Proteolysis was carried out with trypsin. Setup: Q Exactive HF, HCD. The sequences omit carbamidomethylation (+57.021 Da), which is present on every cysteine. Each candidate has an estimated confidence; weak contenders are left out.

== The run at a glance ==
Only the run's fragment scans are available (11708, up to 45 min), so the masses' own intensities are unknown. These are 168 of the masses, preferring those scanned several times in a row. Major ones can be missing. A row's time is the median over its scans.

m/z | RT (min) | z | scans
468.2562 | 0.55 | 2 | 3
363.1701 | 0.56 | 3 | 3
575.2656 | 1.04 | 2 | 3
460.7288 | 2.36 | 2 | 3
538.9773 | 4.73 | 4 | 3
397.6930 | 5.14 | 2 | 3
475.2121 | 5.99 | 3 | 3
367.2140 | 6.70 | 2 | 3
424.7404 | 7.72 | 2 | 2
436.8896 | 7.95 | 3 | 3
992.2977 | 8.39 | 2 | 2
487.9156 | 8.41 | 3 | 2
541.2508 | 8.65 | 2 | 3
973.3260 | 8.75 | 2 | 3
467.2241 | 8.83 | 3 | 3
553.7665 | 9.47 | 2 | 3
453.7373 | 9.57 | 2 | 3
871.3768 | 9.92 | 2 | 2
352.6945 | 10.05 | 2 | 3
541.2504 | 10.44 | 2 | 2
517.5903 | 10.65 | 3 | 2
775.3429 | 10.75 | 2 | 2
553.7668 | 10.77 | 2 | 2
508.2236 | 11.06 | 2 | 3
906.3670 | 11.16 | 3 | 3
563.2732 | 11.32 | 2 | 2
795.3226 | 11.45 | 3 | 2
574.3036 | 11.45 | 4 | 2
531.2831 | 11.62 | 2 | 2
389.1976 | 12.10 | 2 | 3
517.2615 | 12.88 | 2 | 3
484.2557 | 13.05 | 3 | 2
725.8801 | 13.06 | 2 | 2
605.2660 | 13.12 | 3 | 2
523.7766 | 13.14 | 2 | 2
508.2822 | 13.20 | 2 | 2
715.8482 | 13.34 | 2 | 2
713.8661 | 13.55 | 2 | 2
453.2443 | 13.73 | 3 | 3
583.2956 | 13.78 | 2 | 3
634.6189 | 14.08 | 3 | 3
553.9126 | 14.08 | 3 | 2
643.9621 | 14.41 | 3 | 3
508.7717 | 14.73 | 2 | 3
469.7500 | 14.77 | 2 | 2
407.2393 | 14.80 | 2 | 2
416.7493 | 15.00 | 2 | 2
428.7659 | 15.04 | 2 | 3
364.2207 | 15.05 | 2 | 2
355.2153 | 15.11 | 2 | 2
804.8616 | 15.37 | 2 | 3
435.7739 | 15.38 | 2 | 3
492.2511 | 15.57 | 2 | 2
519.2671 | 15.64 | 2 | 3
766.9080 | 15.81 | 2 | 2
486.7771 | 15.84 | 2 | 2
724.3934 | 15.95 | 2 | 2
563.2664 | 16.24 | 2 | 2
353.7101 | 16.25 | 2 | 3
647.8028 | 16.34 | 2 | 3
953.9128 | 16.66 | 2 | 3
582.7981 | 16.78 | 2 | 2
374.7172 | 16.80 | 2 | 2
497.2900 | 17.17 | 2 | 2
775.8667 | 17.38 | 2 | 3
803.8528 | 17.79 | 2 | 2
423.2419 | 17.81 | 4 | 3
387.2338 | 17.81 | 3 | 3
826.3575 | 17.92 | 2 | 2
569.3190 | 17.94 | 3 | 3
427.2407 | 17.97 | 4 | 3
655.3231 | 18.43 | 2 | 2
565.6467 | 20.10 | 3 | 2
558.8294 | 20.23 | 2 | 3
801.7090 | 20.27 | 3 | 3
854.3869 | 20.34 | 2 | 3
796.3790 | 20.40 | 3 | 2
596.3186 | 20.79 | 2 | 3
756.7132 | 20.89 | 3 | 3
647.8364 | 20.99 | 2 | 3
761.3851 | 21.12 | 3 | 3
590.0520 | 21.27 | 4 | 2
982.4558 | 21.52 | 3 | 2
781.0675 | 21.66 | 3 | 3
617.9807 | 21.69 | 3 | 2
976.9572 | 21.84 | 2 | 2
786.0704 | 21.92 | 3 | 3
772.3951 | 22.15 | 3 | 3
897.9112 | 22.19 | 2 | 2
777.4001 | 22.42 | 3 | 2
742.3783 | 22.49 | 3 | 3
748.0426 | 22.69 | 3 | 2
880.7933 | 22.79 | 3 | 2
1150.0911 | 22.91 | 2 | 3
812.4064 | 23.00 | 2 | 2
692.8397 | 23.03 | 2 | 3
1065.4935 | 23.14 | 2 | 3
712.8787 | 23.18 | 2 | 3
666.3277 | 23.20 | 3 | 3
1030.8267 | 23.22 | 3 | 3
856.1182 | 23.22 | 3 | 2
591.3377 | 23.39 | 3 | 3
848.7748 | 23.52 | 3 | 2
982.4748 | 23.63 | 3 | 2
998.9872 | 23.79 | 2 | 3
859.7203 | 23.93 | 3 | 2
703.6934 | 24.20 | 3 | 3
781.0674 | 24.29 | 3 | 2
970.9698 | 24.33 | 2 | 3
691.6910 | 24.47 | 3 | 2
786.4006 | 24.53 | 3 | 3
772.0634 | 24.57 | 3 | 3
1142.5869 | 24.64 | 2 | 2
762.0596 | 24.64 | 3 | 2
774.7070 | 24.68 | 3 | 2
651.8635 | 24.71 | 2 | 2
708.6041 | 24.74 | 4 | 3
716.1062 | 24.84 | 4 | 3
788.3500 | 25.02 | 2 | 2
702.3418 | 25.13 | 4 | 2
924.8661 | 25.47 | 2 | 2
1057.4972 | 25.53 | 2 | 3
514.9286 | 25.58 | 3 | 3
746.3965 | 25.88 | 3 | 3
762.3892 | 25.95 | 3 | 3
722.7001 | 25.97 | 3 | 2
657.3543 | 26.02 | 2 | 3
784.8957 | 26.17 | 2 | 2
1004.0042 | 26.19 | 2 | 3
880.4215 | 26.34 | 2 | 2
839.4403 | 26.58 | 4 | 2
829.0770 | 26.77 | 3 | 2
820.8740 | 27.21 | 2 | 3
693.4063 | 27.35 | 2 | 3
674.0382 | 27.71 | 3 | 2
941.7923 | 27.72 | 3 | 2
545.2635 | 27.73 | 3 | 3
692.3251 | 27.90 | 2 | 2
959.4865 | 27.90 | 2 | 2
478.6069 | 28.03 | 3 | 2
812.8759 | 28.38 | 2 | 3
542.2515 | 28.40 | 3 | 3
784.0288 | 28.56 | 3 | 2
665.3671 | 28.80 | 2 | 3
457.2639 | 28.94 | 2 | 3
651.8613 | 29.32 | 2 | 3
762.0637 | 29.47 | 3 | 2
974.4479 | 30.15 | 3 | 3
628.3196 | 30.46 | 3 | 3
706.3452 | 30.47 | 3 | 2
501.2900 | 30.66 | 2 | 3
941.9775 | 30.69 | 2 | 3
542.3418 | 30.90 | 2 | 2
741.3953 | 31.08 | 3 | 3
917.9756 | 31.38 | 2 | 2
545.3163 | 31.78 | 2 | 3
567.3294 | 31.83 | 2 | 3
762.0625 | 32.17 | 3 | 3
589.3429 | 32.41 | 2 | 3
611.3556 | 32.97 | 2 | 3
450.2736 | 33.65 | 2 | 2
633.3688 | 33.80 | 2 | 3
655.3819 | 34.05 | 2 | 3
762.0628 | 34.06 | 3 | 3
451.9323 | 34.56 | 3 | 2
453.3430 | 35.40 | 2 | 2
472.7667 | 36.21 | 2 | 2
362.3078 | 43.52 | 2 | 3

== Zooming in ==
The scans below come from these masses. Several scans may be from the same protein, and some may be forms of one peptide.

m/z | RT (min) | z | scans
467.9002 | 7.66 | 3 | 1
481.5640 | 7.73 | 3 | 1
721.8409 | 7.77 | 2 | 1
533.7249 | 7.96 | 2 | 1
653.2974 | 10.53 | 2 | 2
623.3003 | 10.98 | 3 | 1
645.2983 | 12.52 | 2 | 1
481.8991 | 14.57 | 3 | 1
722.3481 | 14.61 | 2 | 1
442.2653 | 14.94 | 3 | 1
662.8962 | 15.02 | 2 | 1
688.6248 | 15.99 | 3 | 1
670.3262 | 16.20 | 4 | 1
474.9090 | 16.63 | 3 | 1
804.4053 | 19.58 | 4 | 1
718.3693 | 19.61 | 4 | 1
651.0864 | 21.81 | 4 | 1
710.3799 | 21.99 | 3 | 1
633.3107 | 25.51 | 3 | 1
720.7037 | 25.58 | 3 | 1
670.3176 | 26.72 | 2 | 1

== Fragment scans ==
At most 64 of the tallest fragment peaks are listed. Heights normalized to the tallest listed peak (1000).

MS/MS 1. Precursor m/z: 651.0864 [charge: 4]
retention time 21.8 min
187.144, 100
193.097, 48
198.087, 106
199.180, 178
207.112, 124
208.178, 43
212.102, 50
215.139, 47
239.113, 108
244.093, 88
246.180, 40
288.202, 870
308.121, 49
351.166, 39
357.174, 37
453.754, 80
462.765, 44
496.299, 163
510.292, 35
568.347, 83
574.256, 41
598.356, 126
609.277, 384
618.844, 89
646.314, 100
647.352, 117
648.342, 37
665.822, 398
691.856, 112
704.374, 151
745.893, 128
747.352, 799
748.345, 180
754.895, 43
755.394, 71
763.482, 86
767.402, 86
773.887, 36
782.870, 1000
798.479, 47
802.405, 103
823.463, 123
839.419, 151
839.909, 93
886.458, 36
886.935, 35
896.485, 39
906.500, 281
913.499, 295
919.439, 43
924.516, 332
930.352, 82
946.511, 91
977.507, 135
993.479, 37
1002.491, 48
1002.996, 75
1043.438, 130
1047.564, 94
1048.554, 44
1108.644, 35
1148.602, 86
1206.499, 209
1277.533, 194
Interpretation: GDAIKLPAGTIAYLANRDDNEDLR
Conf.: 90%
Not ruled out: none
Annotated peaks: 782.870 (y13++), 288.202 (y2), 747.352 (y12++), 665.822 (y11++), 609.277 (y10++), 924.516 (b10), 906.500 (b10-H2O), 839.419 (y14++), 598.356 (b6), 823.463 (b9), 187.144 (int(TI-CO)), 646.314 (y5), 244.093 (b3), 453.754 (b10-H2O++), 1002.996 (y18++ M+1), 1002.491 (y18++), 215.139 (int(TI)), 462.765 (b10++), 993.479 (y18-H2O++), 357.174 (b4), 510.292 (b11-H2O++), 1108.644 (b12)

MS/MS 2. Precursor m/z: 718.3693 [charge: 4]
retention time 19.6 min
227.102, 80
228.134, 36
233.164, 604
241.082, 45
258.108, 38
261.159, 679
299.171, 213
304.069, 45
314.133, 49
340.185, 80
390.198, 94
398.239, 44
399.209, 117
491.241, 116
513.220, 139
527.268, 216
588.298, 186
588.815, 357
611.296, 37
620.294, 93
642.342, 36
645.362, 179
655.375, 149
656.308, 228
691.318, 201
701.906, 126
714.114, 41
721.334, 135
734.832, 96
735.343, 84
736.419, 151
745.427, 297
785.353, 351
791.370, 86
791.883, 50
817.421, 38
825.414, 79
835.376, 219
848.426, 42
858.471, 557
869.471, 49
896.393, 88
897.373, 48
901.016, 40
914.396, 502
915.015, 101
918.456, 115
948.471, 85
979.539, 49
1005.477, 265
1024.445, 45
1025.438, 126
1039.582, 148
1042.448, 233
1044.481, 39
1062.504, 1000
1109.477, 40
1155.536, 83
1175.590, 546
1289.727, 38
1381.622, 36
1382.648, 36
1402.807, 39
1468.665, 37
Interpretation: GQIVKVEDGLHIISPELQEEEQSHR
Conf.: 99%
Not ruled out: none
Annotated peaks: 858.471 (b16++), 914.396 (y7), 588.815 (b11++), 785.353 (y6), 745.427 (b14++), 1042.448 (y8), 656.308 (y5), 527.268 (y4), 299.171 (b3), 691.318 (y11++), 645.362 (b12++), 736.419 (b14-H2O++), 1039.582 (b10), 513.220 (y8-NH3++), 1025.438 (y8-NH3), 701.906 (b13++), 399.209 (y3), 915.015 (b17++), 734.832 (y12++), 896.393 (y7-H2O), 791.370 (y13++), 1155.536 (y9), 227.102 (int(PE)), 340.185 (int(PEL)), 314.133 (int(SPE)), 869.471 (b8), 897.373 (y7-NH3), 1024.445 (y8-H2O), 398.239 (b4), 714.114 (parent-NH3++++), 1402.807 (b13), 258.108 (int(QE)), 1289.727 (b12), 1468.665 (y12), 611.296 (y15+++), 1381.622 (y11)

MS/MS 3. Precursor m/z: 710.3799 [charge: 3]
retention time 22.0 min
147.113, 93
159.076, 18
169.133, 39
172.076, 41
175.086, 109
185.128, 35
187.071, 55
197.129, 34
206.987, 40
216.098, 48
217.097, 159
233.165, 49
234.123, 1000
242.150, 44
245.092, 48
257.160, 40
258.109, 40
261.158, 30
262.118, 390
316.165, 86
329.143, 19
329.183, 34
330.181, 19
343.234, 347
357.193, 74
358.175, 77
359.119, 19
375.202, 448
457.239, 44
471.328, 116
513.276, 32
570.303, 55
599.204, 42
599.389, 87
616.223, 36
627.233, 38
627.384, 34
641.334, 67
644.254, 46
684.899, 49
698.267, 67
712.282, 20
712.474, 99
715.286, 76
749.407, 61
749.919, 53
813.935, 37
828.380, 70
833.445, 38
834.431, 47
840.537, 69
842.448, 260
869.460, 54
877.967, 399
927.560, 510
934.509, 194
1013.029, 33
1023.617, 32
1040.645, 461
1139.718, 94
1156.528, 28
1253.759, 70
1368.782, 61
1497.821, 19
Interpretation: NFLAGEEDNVISQIQKPVK
Conf.: 99%
Not ruled out: none
Annotated peaks: 234.123 (a2), 927.560 (y8), 1040.645 (y9), 375.202 (b3), 877.967 (y16++), 262.118 (b2), 343.234 (y3), 842.448 (y15++), 934.509 (y17++), 471.328 (y4), 712.474 (y6), 1139.718 (y10), 147.113 (y1), 599.389 (y5), 358.175 (b3-NH3), 357.193 (b3-H2O), 1253.759 (y11), 840.537 (y7), 1368.782 (y12), 187.071 (int(GE)), 869.460 (y16-NH3++), 233.165 (int(FL-CO)), 684.899 (y12++), 216.098 (int(SQ)), 245.092 (b2-NH3), 242.150 (int(QI)), 457.239 (int(SQIQ)), 258.109 (int(AGE)), 257.160 (int(QK)), 169.133 (int(PV-CO)), 833.445 (y15-H2O++), 813.935 (y14++), 185.128 (int(LA)), 329.183 (int(ISQ)), 197.129 (int(PV)), 627.384 (y11++), 1023.617 (y9-NH3), 261.158 (int(FL)), 329.143 (int(DNV)), 359.119 (int(EDN)), 1497.821 (y13), 159.076 (int(GE-CO))

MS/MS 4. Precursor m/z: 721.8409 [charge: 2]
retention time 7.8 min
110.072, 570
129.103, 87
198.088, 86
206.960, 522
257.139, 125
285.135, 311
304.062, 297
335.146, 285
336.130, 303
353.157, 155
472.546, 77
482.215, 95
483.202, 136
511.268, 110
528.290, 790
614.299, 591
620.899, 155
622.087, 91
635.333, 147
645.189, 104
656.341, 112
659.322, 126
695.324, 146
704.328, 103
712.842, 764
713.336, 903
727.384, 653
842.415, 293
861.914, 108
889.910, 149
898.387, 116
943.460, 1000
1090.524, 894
Interpretation: QSHFTDAQPQQR
Conf.: 99%
Not ruled out: none
Annotated peaks: 943.460 (y8), 713.336 (parent-NH3++), 1090.524 (y9), 528.290 (y4), 712.842 (parent-H2O++), 727.384 (y6), 614.299 (y10++), 110.072 (imm. H), 285.135 (int(HF)), 336.130 (b3-NH3), 842.415 (y7), 335.146 (b3-H2O), 353.157 (b3), 483.202 (b4-NH3), 257.139 (int(HF-CO)), 656.341 (y5), 511.268 (y4-NH3), 482.215 (b4-H2O), 198.088 (b2-H2O)

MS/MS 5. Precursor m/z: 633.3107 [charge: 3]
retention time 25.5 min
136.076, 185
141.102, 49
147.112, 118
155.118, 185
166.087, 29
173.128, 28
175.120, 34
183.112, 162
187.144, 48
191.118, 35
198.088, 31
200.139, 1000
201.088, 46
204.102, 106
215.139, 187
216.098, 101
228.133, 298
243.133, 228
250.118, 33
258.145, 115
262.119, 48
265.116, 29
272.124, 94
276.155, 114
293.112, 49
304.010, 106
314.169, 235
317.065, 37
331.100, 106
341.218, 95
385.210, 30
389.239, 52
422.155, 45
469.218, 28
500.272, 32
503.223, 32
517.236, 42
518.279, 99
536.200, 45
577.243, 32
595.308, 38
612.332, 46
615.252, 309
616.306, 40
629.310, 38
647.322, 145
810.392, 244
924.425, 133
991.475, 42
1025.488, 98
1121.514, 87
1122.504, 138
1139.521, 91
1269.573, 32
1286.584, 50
Interpretation: NILEAAFNTNYEEIEK
Conf.: 99%
Not ruled out: none
Annotated peaks: 200.139 (a2), 228.133 (b2), 810.392 (y6), 314.169 (int(LEA)), 243.133 (int(LE)), 215.139 (int(LE-CO)), 136.076 (imm. Y), 647.322 (y5), 1122.504 (y9-NH3), 924.425 (y7), 147.112 (y1), 258.145 (y2-H2O), 276.155 (y2), 216.098 (int(NT)), 518.279 (y4), 1025.488 (y8), 341.218 (b3), 272.124 (int(EAA)), 1139.521 (y9), 1121.514 (y9-H2O), 389.239 (y3), 1286.584 (y10), 293.112 (int(YE)), 262.119 (int(FN)), 612.332 (b6), 201.088 (int(EA)), 422.155 (int(YEE)), 536.200 (int(NYEE)), 629.310 (y5-H2O), 595.308 (b6-NH3), 1269.573 (y10-NH3), 500.272 (y4-H2O), 198.088 (int(NT-H2O)), 385.210 (int(LEAA)), 265.116 (int(YE-CO))

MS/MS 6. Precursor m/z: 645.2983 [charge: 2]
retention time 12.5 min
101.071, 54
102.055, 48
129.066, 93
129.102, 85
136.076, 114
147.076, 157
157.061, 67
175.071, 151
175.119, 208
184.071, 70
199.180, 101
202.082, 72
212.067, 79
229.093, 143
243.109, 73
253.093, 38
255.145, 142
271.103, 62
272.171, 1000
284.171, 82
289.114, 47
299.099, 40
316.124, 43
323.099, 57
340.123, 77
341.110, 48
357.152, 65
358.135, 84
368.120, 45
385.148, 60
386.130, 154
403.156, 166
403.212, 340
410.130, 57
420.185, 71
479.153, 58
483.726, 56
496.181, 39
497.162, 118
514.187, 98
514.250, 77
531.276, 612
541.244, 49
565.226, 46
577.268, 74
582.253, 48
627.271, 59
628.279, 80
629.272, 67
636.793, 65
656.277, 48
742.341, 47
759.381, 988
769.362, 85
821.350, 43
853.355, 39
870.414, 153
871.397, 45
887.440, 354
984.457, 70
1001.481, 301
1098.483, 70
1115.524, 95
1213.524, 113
Interpretation: SSNNQLDQMPR
Conf.: 99%
Not ruled out: none
Annotated peaks: 272.171 (y2), 759.381 (y6), 531.276 (y4), 887.440 (y7), 403.212 (y3), 1001.481 (y8), 175.119 (y1), 403.156 (b4), 147.076 (a2), 386.130 (b4-NH3), 870.414 (y7-NH3), 175.071 (b2), 229.093 (int(NN)), 255.145 (y2-NH3), 514.187 (b5-NH3), 1115.524 (y9), 243.109 (int(NQ)), 202.082 (int(SN)), 184.071 (int(SN-H2O)), 984.457 (y8-NH3), 629.272 (y5-NH3), 157.061 (b2-H2O), 357.152 (int(NNQ)), 271.103 (b3-H2O), 385.148 (b4-H2O), 627.271 (b6-NH3), 101.071 (imm. Q), 289.114 (b3), 316.124 (int(SNN))

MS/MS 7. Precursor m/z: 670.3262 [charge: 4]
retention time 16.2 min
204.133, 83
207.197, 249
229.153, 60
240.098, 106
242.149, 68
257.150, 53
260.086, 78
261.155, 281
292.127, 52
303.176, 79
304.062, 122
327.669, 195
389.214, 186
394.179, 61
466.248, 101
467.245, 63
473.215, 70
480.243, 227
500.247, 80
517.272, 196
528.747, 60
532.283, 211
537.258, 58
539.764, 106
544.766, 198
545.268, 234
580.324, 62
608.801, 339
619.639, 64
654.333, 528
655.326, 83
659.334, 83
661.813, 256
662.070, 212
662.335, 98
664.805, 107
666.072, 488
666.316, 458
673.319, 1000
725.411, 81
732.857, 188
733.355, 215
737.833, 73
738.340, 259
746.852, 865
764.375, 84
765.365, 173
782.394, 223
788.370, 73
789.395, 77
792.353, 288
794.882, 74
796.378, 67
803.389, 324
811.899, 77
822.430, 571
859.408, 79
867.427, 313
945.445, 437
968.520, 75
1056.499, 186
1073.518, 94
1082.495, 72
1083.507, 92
Interpretation: RFYLAGNHEQEFLQYQHQQGGK
Conf.: 99%
Not ruled out: none
Annotated peaks: 673.319 (b11++), 746.852 (b12++), 822.430 (b7), 654.333 (y6), 666.072 (parent-NH3++++), 945.445 (y8), 608.801 (b10++), 803.389 (b13++), 867.427 (b14++), 261.155 (y3), 738.340 (b12-NH3++), 545.268 (b9++ M+1), 480.243 (b8++), 782.394 (y7), 544.766 (b9++), 517.272 (y5), 327.669 (y6++), 389.214 (y4), 1056.499 (y9-NH3), 765.365 (y7-NH3), 664.805 (b11-NH3++), 1073.518 (y9), 204.133 (y2), 500.247 (y5-NH3), 794.882 (b13-NH3++), 737.833 (b12-H2O++), 242.149 (int(LQ)), 619.639 (y15+++), 467.245 (b3), 580.324 (b4), 528.747 (y9-NH3++), 537.258 (y9++), 292.127 (int(QY))

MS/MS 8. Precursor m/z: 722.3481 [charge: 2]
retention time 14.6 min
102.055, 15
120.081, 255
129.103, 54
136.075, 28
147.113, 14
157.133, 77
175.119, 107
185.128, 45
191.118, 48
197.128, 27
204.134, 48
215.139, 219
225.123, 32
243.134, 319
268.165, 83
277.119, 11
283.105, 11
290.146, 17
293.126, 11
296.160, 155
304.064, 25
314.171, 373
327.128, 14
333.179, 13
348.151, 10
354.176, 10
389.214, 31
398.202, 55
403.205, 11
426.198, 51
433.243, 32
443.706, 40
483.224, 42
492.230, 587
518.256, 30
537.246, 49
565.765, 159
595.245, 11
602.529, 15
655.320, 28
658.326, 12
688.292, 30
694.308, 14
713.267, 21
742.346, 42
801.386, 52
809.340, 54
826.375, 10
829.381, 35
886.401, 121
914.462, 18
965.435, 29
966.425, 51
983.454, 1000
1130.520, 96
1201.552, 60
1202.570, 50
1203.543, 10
Interpretation: ELAFPGSSHEVDR
Conf.: 99%
Not ruled out: none
Annotated peaks: 983.454 (y9), 492.230 (y9++), 314.171 (b3), 243.134 (b2), 120.081 (imm. F), 215.139 (a2), 565.765 (y10++), 296.160 (b3-H2O), 886.401 (y8), 175.119 (y1), 1130.520 (y10), 157.133 (int(LA-CO)), 1201.552 (y11), 966.425 (y9-NH3), 185.128 (int(LA)), 483.224 (y9-H2O++), 742.346 (y6), 443.706 (y8++), 829.381 (y7), 225.123 (b2-H2O), 389.214 (y3), 518.256 (y4), 965.435 (y9-H2O), 655.320 (y5), 290.146 (y2), 102.055 (a1), 595.245 (int(PGSSHE))

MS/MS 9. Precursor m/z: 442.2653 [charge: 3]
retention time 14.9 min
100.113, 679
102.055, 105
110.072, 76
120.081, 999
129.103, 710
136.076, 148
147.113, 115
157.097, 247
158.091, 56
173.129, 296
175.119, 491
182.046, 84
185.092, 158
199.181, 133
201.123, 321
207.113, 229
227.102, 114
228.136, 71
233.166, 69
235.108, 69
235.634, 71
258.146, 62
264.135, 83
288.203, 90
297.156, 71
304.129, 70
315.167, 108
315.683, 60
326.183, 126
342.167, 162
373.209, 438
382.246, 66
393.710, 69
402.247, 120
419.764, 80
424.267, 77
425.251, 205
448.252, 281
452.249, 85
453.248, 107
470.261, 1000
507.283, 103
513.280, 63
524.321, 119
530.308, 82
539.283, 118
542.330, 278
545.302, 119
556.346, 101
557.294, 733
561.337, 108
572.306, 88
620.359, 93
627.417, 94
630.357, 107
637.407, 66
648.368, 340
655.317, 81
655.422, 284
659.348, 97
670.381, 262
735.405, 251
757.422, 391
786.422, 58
Interpretation: VKGGLSIISPPEK
Conf.: 99%
Not ruled out: none
Annotated peaks: 470.261 (y4), 557.294 (y5), 129.103 (y1-H2O), 373.209 (y3), 542.330 (b6), 670.381 (y6), 524.321 (b6-H2O), 539.283 (y5-H2O), 147.113 (y1), 315.167 (int(GGLS)), 102.055 (imm. E), 452.249 (y4-H2O), 235.634 (y4++), 228.136 (int(GGL)), 637.407 (b7-H2O), 258.146 (y2-H2O)

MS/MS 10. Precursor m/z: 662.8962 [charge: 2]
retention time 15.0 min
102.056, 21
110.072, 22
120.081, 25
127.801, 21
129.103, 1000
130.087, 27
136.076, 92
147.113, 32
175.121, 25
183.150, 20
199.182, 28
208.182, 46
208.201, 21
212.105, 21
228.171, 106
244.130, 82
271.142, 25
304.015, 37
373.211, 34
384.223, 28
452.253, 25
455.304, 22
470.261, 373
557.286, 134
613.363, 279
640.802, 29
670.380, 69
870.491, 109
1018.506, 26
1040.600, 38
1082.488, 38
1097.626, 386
Same neutral mass as scan 9, at another charge and at about the same time. Shared peaks include that scan's y1, y3, y4, y5 and y6.
Interpretation: VKGGLSIISPPEK
Conf.: 99%
Not ruled out: none
Annotated peaks: 129.103 (y1-H2O), 1097.626 (y11), 470.261 (y4), 613.363 (y12++), 557.286 (y5), 870.491 (y8), 228.171 (b2), 670.380 (y6), 1040.600 (y10), 373.211 (y3), 147.113 (y1), 130.087 (y1-NH3), 452.253 (y4-H2O), 455.304 (b5), 102.056 (imm. E)

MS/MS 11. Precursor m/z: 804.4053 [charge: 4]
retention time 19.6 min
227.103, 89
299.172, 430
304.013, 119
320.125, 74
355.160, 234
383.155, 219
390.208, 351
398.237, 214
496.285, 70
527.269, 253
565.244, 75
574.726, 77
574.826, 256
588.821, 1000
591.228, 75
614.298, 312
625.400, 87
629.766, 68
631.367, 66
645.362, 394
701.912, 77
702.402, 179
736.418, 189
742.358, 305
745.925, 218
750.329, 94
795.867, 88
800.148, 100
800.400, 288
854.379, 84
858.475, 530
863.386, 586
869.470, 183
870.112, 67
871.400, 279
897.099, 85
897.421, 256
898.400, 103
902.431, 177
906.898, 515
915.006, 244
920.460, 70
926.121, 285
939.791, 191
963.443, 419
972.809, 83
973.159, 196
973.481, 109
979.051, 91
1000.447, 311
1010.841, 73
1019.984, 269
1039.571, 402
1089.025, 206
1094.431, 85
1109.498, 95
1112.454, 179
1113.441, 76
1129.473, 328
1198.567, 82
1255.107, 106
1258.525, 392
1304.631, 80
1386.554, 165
Interpretation: GQIVKVEDGLHIISPELQEEEEQSHSQR
Conf.: 99%
Not ruled out: none
Annotated peaks: 588.821 (b11++), 863.386 (y14++), 858.475 (b16++), 906.898 (y15++), 299.172 (b3), 963.443 (y16++), 1039.571 (b10), 645.362 (b12++), 1258.525 (y10), 390.208 (y3), 1129.473 (y9), 614.298 (y5), 1000.447 (y8), 742.358 (y6), 800.400 (parent-NH3++++ M+1), 871.400 (y7), 1019.984 (y17++), 527.269 (y4), 915.006 (b17++), 398.237 (b4), 939.791 (y24+++), 736.418 (b14-H2O++), 869.470 (b8), 1112.454 (y9-NH3), 898.400 (y15-NH3++), 800.148 (parent-NH3++++), 750.329 (y12++), 979.051 (b18++), 227.103 (int(PE)), 625.400 (b6), 897.099 (y23+++), 854.379 (y7-NH3), 972.809 (y25+++), 701.912 (b13++), 565.244 (y9++), 629.766 (y10++)

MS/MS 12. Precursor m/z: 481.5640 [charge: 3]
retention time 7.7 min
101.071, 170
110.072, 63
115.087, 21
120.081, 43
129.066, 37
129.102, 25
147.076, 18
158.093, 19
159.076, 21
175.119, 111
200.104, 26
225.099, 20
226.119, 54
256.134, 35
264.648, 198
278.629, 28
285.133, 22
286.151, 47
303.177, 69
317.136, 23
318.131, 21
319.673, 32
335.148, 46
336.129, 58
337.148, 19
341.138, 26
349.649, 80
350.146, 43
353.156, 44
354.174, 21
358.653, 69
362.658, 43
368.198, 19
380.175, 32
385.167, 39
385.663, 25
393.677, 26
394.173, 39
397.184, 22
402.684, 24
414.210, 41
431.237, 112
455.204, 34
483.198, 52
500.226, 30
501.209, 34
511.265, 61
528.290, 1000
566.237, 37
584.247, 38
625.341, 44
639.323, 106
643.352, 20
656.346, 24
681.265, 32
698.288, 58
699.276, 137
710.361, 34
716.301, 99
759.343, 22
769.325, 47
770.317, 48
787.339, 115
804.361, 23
The same neutral mass as scan 4, in a different charge state and at about the same time. Shared peaks include scan 4's b3, y4 and y5.
Interpretation: QSHFTDAQPQQR
Conf.: 99%
Not ruled out: none
Annotated peaks: 528.290 (y4), 264.648 (y4++), 101.071 (a1), 699.276 (b6-NH3), 787.339 (b7), 431.237 (y3), 175.119 (y1), 639.323 (y5-NH3), 716.301 (b6), 349.649 (b6-H2O++), 358.653 (b6++), 303.177 (y2), 110.072 (imm. H), 511.265 (y4-NH3), 336.129 (b3-NH3), 698.288 (b6-H2O), 226.119 (int(QP)), 483.198 (b4-NH3), 770.317 (b7-NH3), 286.151 (y2-NH3), 769.325 (b7-H2O), 335.148 (b3-H2O), 353.156 (b3), 120.081 (imm. F), 414.210 (y3-NH3), 394.173 (b7++), 385.167 (b7-H2O++), 584.247 (b5-NH3), 256.134 (y4-NH3++), 710.361 (y6-NH3), 501.209 (int(HFTD)), 500.226 (b4), 200.104 (int(AQ)), 385.663 (b7-NH3++), 656.346 (y5), 759.343 (a7), 285.133 (int(HF)), 225.099 (int(SH)), 158.093 (y1-NH3)

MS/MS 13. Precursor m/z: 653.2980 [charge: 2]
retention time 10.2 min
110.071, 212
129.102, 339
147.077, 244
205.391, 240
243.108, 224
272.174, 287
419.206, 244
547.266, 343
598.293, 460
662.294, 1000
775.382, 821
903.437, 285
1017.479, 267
Compared with scan 6, the neutral mass is about 16.00 Da heavier. The peaks in common include that scan's y2. Moved by the same mass: scan 6's y3 to 419.206, y4 to 547.266, y6 to 775.382, y7 to 903.437, y8 to 1017.479.
Interpretation: SSNNQLDQM[+15.9949]PR
Conf.: 99%
Not ruled out: none
Annotated peaks: 662.294 (y5), 775.382 (y6), 598.293 (y5-CH4SO), 547.266 (y4), 272.174 (y2), 903.437 (y7), 1017.479 (y8), 419.206 (y3), 147.077 (a2), 243.108 (int(NQ))

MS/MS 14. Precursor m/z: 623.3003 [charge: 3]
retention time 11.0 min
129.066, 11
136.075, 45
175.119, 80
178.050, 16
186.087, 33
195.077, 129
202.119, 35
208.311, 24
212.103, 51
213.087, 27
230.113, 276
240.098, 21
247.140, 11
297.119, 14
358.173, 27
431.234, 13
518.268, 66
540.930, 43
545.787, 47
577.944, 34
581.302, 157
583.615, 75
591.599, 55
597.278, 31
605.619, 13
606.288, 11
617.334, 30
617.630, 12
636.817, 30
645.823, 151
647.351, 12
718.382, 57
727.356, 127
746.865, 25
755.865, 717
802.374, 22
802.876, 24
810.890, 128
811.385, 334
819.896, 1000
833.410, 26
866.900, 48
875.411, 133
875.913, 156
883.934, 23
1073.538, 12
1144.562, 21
Interpretation: TQQGYEATRDTVSNAAR
Conf.: 99%
Not ruled out: none
Annotated peaks: 819.896 (y15++), 755.865 (y14++), 811.385 (y15-NH3++), 230.113 (b2), 581.302 (y11++), 875.913 (y16-NH3++ M+1), 645.823 (y12++), 875.411 (y16-NH3++), 810.890 (y15-H2O++), 727.356 (y13++), 175.119 (y1), 518.268 (y5), 718.382 (y7), 212.103 (b2-H2O), 545.787 (y10++), 136.075 (imm. Y), 202.119 (a2), 186.087 (int(QG)), 617.334 (y6), 636.817 (y12-H2O++), 213.087 (b2-NH3), 358.173 (b3), 833.410 (y8), 746.865 (y14-H2O++), 802.876 (b15-H2O++), 1144.562 (y11-NH3), 431.234 (y4), 1073.538 (y10-NH3), 617.630 (parent-NH3+++)

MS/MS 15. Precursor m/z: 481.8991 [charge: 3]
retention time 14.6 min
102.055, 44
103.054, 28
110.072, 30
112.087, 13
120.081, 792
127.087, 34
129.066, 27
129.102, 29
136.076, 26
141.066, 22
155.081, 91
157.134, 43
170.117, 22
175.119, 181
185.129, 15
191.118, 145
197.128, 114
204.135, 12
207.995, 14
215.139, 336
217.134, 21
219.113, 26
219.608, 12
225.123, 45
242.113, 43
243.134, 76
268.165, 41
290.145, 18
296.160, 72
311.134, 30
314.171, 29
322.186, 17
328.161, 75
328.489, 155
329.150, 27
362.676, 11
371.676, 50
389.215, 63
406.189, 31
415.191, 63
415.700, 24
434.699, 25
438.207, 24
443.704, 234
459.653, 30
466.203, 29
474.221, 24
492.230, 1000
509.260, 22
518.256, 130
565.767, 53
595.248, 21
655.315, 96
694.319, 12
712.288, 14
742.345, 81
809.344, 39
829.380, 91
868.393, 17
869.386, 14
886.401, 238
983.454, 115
Same neutral mass as scan 8, at another charge and at about the same time. Recurring here: that scan's y5, y6, y7, y8, y8++, y9, y9++ and y10++.
Interpretation: ELAFPGSSHEVDR
Conf.: 99%
Not ruled out: none
Annotated peaks: 492.230 (y9++), 120.081 (imm. F), 215.139 (a2), 886.401 (y8), 443.704 (y8++), 175.119 (y1), 191.118 (int(AF-CO)), 518.256 (y4), 983.454 (y9), 655.315 (y5), 829.380 (y7), 155.081 (int(PG)), 742.345 (y6), 243.134 (b2), 328.161 (y5++), 296.160 (b3-H2O), 415.191 (y7++), 389.215 (y3), 565.767 (y10++), 371.676 (y6++), 225.123 (b2-H2O), 102.055 (a1), 242.113 (int(PGS)), 157.134 (int(LA-CO)), 127.087 (int(PG-CO)), 406.189 (y7-H2O++), 110.072 (imm. H), 466.203 (int(PGSSH)), 314.171 (b3), 219.113 (int(AF)), 434.699 (y8-H2O++), 595.248 (int(PGSSHE)), 290.145 (y2), 868.393 (y8-H2O), 185.129 (int(LA)), 112.087 (imm. R-NH3), 362.676 (y6-H2O++)

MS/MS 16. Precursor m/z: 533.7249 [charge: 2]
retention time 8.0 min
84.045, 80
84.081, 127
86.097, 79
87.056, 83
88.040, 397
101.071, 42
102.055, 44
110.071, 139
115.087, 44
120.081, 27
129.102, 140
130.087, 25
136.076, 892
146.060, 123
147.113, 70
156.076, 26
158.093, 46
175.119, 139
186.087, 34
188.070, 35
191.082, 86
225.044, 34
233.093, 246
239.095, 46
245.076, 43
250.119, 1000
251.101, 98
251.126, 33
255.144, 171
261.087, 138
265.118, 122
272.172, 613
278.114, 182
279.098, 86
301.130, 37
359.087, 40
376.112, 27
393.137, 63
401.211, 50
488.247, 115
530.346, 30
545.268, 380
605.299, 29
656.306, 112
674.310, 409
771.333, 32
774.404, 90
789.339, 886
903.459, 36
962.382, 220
Interpretation: NYDEGSEPR
Conf.: 99%
Not ruled out: none
Annotated peaks: 250.119 (a2), 136.076 (imm. Y), 789.339 (y7), 272.172 (y2), 674.310 (y6), 88.040 (imm. D), 545.268 (y5), 278.114 (b2), 255.144 (y2-NH3), 175.119 (y1), 261.087 (b2-NH3), 488.247 (y4), 656.306 (y6-H2O), 251.101 (int(YD-CO)), 279.098 (int(YD)), 87.056 (a1), 84.045 (imm. E-H2O), 393.137 (b3), 401.211 (y3), 158.093 (y1-NH3), 102.055 (imm. E), 245.076 (int(DE)), 771.333 (y7-H2O), 376.112 (b3-NH3)

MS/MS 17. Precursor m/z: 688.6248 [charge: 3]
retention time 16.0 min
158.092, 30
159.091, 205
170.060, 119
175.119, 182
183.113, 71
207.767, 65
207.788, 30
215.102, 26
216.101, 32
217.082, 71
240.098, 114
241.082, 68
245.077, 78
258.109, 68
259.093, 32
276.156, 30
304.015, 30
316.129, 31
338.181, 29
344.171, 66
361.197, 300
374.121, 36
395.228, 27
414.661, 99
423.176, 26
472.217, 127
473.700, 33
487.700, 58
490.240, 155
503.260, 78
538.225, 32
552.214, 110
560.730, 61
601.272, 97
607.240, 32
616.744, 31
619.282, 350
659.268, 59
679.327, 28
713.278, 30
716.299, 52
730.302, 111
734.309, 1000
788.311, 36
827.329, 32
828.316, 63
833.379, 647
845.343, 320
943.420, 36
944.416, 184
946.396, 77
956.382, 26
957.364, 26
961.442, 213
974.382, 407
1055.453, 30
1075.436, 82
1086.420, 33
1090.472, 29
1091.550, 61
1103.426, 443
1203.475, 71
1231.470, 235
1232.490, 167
Interpretation: WEREEDEEQVDEEWR
Conf.: 99%
Not ruled out: none
Annotated peaks: 734.309 (y5), 833.379 (y6), 1103.426 (b8), 974.382 (b7), 619.282 (y4), 845.343 (b6), 361.197 (y2), 1231.470 (b9), 961.442 (y7), 159.091 (imm. W), 944.416 (y7-NH3), 175.119 (y1), 490.240 (y3), 472.217 (y7-H2O++), 240.098 (int(EQ-H2O)), 552.214 (b8++), 414.661 (b6-NH3++), 601.272 (b4), 1075.436 (a8), 245.077 (int(ED)), 217.082 (int(ED-CO)), 258.109 (int(EQ)), 241.082 (int(EE-H2O)), 344.171 (y2-NH3), 828.316 (b6-NH3), 659.268 (y10-NH3++), 487.700 (b7++), 716.299 (y5-H2O), 374.121 (int(EED)), 788.311 (y12-NH3++), 943.420 (y7-H2O), 607.240 (b9-H2O++), 827.329 (b6-H2O), 259.093 (int(EE)), 316.129 (b2), 158.092 (y1-NH3), 1090.472 (y8), 957.364 (b7-NH3), 423.176 (b6++), 956.382 (b7-H2O), 215.102 (int(VD))

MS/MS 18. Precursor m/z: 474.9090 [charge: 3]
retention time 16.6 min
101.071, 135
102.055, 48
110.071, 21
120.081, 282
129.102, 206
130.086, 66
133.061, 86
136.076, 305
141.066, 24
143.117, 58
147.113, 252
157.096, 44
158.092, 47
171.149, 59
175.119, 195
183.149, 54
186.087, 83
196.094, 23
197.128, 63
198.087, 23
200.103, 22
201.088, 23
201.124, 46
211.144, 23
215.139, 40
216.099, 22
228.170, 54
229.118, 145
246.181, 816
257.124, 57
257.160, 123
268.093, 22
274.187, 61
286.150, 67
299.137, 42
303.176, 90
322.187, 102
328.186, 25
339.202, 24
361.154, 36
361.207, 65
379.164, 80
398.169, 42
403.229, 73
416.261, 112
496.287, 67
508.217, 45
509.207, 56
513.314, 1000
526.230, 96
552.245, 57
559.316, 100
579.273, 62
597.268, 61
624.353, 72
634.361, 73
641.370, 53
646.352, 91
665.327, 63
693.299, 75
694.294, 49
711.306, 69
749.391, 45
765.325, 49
Interpretation: QSYFANAQPLQR
Conf.: 99%
Not ruled out: none
Annotated peaks: 513.314 (y4), 136.076 (imm. Y), 120.081 (imm. F), 175.119 (y1), 101.071 (a1), 257.160 (y4++), 416.261 (y3), 526.230 (b4), 303.176 (y2), 186.087 (int(AN)), 379.164 (b3), 693.299 (b6-H2O), 624.353 (y5-NH3), 711.306 (b6), 496.287 (y4-NH3), 286.150 (y2-NH3), 597.268 (b5), 257.124 (int(ANA)), 509.207 (b4-NH3), 183.149 (int(PL-CO)), 641.370 (y5), 694.294 (b6-NH3), 765.325 (b7-NH3), 158.092 (y1-NH3), 508.217 (b4-H2O), 398.169 (int(SYF)), 361.154 (b3-H2O), 339.202 (int(QPL)), 211.144 (int(PL)), 198.087 (b2-H2O), 200.103 (int(AQ)), 216.099 (b2)

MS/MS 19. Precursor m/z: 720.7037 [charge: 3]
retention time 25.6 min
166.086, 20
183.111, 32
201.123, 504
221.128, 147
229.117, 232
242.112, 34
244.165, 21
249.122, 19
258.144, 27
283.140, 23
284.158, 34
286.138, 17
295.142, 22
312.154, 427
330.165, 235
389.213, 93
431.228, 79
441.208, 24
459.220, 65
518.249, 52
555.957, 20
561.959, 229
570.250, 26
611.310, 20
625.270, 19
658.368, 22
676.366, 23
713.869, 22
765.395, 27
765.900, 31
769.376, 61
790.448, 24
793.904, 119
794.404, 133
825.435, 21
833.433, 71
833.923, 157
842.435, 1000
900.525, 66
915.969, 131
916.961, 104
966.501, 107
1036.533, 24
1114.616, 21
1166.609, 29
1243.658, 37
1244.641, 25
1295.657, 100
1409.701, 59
Interpretation: DLTFPGSAQEVDRLLENQK
Conf.: 99%
Not ruled out: none
Annotated peaks: 842.435 (y15++), 201.123 (a2), 312.154 (b3-H2O), 330.165 (b3), 229.117 (b2), 833.923 (y15-NH3++), 221.128 (int(TF-CO)), 794.404 (y14++ M+1), 915.969 (y16++), 793.904 (y14++), 966.501 (y17++), 389.213 (y3), 833.433 (y15-H2O++), 900.525 (y7), 459.220 (b4-H2O), 518.249 (y4), 1243.658 (y10), 242.112 (int(PGS)), 258.144 (y2-NH3), 570.250 (int(PGSAQE)), 441.208 (int(PGSAQ)), 1114.616 (y9), 249.122 (int(TF))

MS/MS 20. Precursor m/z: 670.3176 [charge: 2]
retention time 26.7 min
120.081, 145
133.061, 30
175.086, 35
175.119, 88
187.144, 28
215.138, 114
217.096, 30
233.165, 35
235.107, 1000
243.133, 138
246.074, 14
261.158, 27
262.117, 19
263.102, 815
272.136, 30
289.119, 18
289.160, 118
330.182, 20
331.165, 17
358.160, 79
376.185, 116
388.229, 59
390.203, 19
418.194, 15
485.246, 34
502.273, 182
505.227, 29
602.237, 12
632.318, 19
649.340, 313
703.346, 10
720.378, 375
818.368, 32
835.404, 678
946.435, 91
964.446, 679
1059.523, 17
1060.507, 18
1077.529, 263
Interpretation: DFLEDAFNVNR
Conf.: 99%
Not ruled out: none
Annotated peaks: 235.107 (a2), 263.102 (b2), 964.446 (y8), 835.404 (y7), 720.378 (y6), 649.340 (y5), 1077.529 (y9), 502.273 (y4), 120.081 (imm. F), 243.133 (int(LE)), 289.160 (y2), 376.185 (b3), 215.138 (int(LE-CO)), 946.435 (y8-H2O), 175.119 (y1), 358.160 (int(LED)), 388.229 (y3), 233.165 (int(FL-CO)), 485.246 (y4-NH3), 272.136 (y2-NH3), 505.227 (b4), 261.158 (int(FL)), 262.117 (int(FN)), 632.318 (y5-NH3), 390.203 (int(FLE)), 1060.507 (y9-NH3), 1059.523 (y9-H2O), 703.346 (y6-NH3)

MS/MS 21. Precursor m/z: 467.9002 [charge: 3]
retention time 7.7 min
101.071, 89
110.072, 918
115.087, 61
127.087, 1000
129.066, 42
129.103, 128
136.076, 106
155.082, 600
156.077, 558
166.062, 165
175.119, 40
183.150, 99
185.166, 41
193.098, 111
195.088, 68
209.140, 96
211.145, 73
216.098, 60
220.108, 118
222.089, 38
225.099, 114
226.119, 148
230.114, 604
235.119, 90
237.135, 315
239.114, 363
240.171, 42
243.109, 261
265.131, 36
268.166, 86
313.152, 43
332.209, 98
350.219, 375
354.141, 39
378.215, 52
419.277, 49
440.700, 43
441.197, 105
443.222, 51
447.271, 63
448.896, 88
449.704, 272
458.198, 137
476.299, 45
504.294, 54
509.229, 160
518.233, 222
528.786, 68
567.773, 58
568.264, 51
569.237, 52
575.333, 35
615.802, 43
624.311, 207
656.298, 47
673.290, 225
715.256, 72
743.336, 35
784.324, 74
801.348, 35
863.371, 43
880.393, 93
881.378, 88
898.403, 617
Interpretation: GPLVHPQSQSQSH
Conf.: 99%
Not ruled out: none
Annotated peaks: 127.087 (a2), 110.072 (imm. H), 898.403 (y8), 155.082 (b2), 156.077 (y1), 350.219 (int(LVH)), 237.135 (int(VH)), 449.704 (y8++), 243.109 (y2), 673.290 (y6), 518.233 (y9++), 624.311 (y11++), 509.229 (y9-H2O++), 226.119 (int(PQ)), 458.198 (y4), 225.099 (y2-H2O), 441.197 (y8-NH3++), 183.150 (int(PL-CO)), 209.140 (int(VH-CO)), 880.393 (y8-H2O), 235.119 (int(HP)), 101.071 (imm. Q), 881.378 (y8-NH3), 448.896 (y12+++), 268.166 (b3), 784.324 (y7-NH3), 211.145 (int(PL)), 447.271 (int(PLVH)), 216.098 (int(QS)), 567.773 (y10++), 504.294 (b5), 569.237 (y5-NH3), 656.298 (int(PQSQSQ)), 476.299 (a5), 615.802 (y11-NH3++), 313.152 (int(PQS)), 440.700 (y8-H2O++), 240.171 (a3), 354.141 (y3-NH3), 801.348 (y7)

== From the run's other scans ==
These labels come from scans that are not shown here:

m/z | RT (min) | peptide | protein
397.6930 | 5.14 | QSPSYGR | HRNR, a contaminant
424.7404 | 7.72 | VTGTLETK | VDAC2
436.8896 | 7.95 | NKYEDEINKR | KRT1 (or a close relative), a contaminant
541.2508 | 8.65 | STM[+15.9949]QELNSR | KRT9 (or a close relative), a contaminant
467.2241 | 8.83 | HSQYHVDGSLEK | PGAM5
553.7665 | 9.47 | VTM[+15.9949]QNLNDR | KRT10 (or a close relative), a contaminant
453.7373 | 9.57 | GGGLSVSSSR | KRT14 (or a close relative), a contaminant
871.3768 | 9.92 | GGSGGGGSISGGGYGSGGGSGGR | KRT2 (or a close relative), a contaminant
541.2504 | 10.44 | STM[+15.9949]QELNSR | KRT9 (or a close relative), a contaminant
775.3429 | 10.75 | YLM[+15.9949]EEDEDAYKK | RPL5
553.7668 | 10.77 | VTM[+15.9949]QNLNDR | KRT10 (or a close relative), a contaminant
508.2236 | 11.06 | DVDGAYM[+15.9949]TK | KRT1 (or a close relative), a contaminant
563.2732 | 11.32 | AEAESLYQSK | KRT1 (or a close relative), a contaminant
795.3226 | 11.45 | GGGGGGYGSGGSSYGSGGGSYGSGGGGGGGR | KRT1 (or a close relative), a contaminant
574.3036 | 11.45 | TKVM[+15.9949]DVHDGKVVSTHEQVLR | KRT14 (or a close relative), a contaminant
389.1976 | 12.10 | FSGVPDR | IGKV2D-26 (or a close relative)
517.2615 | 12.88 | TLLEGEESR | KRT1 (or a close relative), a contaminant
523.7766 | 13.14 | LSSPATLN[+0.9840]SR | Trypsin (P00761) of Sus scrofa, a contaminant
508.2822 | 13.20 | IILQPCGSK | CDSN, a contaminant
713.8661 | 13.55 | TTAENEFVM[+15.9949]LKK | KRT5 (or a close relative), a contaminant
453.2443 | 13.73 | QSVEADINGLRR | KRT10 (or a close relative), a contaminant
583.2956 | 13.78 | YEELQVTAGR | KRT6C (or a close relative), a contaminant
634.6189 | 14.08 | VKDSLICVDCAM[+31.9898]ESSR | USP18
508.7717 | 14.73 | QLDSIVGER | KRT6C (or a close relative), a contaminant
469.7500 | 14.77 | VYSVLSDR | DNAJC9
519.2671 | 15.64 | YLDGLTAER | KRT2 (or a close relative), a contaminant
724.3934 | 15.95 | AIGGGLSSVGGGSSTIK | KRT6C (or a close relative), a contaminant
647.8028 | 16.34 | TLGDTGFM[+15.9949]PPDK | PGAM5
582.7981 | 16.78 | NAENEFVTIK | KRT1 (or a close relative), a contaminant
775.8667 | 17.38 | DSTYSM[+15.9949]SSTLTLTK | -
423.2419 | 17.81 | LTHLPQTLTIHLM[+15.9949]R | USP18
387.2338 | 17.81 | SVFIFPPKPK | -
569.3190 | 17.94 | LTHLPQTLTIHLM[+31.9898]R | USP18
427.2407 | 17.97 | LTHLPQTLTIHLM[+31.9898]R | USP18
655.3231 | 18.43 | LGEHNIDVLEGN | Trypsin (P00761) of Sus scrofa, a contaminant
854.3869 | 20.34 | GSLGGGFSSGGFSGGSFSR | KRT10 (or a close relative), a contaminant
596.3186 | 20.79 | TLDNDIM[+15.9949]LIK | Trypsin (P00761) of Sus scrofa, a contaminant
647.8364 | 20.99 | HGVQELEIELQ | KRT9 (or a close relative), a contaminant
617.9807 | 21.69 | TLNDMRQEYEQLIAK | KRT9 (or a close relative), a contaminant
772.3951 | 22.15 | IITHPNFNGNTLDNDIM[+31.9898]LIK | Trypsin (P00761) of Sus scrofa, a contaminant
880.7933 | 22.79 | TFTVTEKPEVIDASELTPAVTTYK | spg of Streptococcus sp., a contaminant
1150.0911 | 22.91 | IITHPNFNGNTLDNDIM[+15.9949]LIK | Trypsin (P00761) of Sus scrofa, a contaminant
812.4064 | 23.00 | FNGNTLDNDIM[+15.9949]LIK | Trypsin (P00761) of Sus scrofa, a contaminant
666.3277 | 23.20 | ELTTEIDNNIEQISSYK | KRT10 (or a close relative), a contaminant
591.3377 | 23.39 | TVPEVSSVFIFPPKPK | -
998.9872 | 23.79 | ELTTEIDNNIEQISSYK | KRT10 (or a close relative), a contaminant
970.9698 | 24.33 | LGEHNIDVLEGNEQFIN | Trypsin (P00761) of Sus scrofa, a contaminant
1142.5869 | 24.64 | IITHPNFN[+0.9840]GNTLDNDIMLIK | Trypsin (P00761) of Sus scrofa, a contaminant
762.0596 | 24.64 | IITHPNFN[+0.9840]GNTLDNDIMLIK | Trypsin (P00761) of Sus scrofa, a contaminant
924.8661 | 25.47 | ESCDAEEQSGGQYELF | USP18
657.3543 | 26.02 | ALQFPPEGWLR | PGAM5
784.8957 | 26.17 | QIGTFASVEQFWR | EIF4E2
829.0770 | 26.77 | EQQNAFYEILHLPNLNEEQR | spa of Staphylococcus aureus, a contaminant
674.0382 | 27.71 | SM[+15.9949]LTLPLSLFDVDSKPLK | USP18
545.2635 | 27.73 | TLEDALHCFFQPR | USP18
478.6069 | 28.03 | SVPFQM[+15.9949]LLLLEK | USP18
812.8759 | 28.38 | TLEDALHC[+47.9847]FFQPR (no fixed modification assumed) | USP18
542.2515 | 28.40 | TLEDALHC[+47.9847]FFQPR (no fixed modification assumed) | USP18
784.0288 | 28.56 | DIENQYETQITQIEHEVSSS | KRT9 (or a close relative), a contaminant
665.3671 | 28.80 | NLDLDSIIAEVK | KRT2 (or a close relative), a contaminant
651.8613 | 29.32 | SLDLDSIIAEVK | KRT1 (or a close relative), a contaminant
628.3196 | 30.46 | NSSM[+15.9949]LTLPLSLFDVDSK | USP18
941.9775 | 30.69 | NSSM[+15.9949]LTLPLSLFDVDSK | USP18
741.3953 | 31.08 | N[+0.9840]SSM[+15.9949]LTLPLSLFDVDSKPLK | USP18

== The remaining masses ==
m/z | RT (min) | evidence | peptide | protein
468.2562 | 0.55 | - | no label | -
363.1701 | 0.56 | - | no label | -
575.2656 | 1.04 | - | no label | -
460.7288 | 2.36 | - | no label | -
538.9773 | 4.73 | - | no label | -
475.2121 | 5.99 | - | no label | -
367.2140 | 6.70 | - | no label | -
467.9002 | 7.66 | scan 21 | GPLVHPQSQSQSH | -
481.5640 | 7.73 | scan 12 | QSHFTDAQPQQR | -
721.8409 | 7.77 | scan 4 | QSHFTDAQPQQR | -
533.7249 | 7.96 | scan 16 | NYDEGSEPR | -
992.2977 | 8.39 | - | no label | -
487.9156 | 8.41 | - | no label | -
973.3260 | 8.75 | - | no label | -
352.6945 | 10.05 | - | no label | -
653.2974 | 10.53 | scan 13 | SSNNQLDQM[+15.9949]PR | -
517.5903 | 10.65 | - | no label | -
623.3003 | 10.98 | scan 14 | TQQGYEATRDTVSNAAR | -
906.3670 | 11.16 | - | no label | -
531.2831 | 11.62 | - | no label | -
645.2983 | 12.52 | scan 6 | SSNNQLDQMPR | -
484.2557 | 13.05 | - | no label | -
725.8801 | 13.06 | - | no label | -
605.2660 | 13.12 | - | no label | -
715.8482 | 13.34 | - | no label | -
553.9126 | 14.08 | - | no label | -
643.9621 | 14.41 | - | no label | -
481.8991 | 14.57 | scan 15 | ELAFPGSSHEVDR | -
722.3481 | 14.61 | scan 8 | ELAFPGSSHEVDR | -
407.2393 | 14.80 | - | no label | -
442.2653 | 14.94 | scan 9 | VKGGLSIISPPEK | -
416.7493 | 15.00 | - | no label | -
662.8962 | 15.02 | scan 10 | VKGGLSIISPPEK | -
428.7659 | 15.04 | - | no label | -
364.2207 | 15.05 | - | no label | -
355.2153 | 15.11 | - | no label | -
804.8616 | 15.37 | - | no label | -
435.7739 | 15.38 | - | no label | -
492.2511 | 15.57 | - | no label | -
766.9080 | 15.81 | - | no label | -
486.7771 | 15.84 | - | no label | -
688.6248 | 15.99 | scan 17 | WEREEDEEQVDEEWR | -
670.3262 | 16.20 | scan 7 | RFYLAGNHEQEFLQYQHQQGGK | -
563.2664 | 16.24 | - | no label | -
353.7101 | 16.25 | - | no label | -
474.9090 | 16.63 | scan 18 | QSYFANAQPLQR | -
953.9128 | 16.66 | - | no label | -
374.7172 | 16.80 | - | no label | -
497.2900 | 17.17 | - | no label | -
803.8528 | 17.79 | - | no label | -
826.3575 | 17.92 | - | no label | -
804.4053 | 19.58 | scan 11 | GQIVKVEDGLHIISPELQEEEEQSHSQR | -
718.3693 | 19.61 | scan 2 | GQIVKVEDGLHIISPELQEEEQSHR | -
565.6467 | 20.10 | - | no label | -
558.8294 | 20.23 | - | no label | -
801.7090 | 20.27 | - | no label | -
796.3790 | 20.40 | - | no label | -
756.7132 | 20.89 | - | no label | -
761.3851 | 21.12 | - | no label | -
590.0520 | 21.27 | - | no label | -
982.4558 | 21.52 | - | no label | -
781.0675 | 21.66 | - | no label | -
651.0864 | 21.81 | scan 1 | GDAIKLPAGTIAYLANRDDNEDLR | -
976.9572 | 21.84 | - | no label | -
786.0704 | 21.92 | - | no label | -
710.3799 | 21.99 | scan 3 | NFLAGEEDNVISQIQKPVK | -
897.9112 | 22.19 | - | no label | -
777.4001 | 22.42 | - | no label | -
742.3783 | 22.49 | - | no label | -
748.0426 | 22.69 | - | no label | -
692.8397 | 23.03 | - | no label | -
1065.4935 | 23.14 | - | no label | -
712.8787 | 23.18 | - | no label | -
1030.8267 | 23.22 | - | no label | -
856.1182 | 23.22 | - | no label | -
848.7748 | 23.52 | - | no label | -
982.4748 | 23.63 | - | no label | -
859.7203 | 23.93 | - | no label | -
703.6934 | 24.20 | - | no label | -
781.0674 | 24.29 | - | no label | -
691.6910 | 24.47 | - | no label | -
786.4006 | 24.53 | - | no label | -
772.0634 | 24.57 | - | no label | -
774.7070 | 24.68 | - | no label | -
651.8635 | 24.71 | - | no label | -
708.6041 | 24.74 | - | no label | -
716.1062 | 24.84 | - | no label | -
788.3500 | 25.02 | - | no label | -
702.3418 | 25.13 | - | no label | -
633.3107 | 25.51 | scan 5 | NILEAAFNTNYEEIEK | -
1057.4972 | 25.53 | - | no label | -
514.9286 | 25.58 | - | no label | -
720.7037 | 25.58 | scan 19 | DLTFPGSAQEVDRLLENQK | -
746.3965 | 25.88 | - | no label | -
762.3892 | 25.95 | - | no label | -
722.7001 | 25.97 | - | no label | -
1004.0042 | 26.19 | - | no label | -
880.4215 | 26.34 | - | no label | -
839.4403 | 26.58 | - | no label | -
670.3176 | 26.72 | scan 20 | DFLEDAFNVNR | -
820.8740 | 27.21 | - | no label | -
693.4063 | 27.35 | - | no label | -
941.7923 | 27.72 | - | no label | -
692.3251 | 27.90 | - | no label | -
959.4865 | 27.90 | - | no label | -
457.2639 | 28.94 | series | likely a PEG-type polymer or detergent, one of a series with steps of C2H4O | -
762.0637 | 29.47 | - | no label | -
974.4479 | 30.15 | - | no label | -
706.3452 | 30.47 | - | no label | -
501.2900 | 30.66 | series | likely a PEG-type polymer or detergent, one of a series with steps of C2H4O | -
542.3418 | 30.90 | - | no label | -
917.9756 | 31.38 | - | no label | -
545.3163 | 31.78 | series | likely a PEG-type polymer or detergent, one of a series with steps of C2H4O | -
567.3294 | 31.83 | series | likely a PEG-type polymer or detergent, one of a series with steps of C2H4O | -
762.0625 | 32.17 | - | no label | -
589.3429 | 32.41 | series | likely a PEG-type polymer or detergent, one of a series with steps of C2H4O | -
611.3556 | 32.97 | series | likely a PEG-type polymer or detergent, one of a series with steps of C2H4O | -
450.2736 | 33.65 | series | likely a PEG-type polymer or detergent, one of a series with steps of C2H4O | -
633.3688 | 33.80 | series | likely a PEG-type polymer or detergent, one of a series with steps of C2H4O | -
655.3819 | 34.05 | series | likely a PEG-type polymer or detergent, one of a series with steps of C2H4O | -
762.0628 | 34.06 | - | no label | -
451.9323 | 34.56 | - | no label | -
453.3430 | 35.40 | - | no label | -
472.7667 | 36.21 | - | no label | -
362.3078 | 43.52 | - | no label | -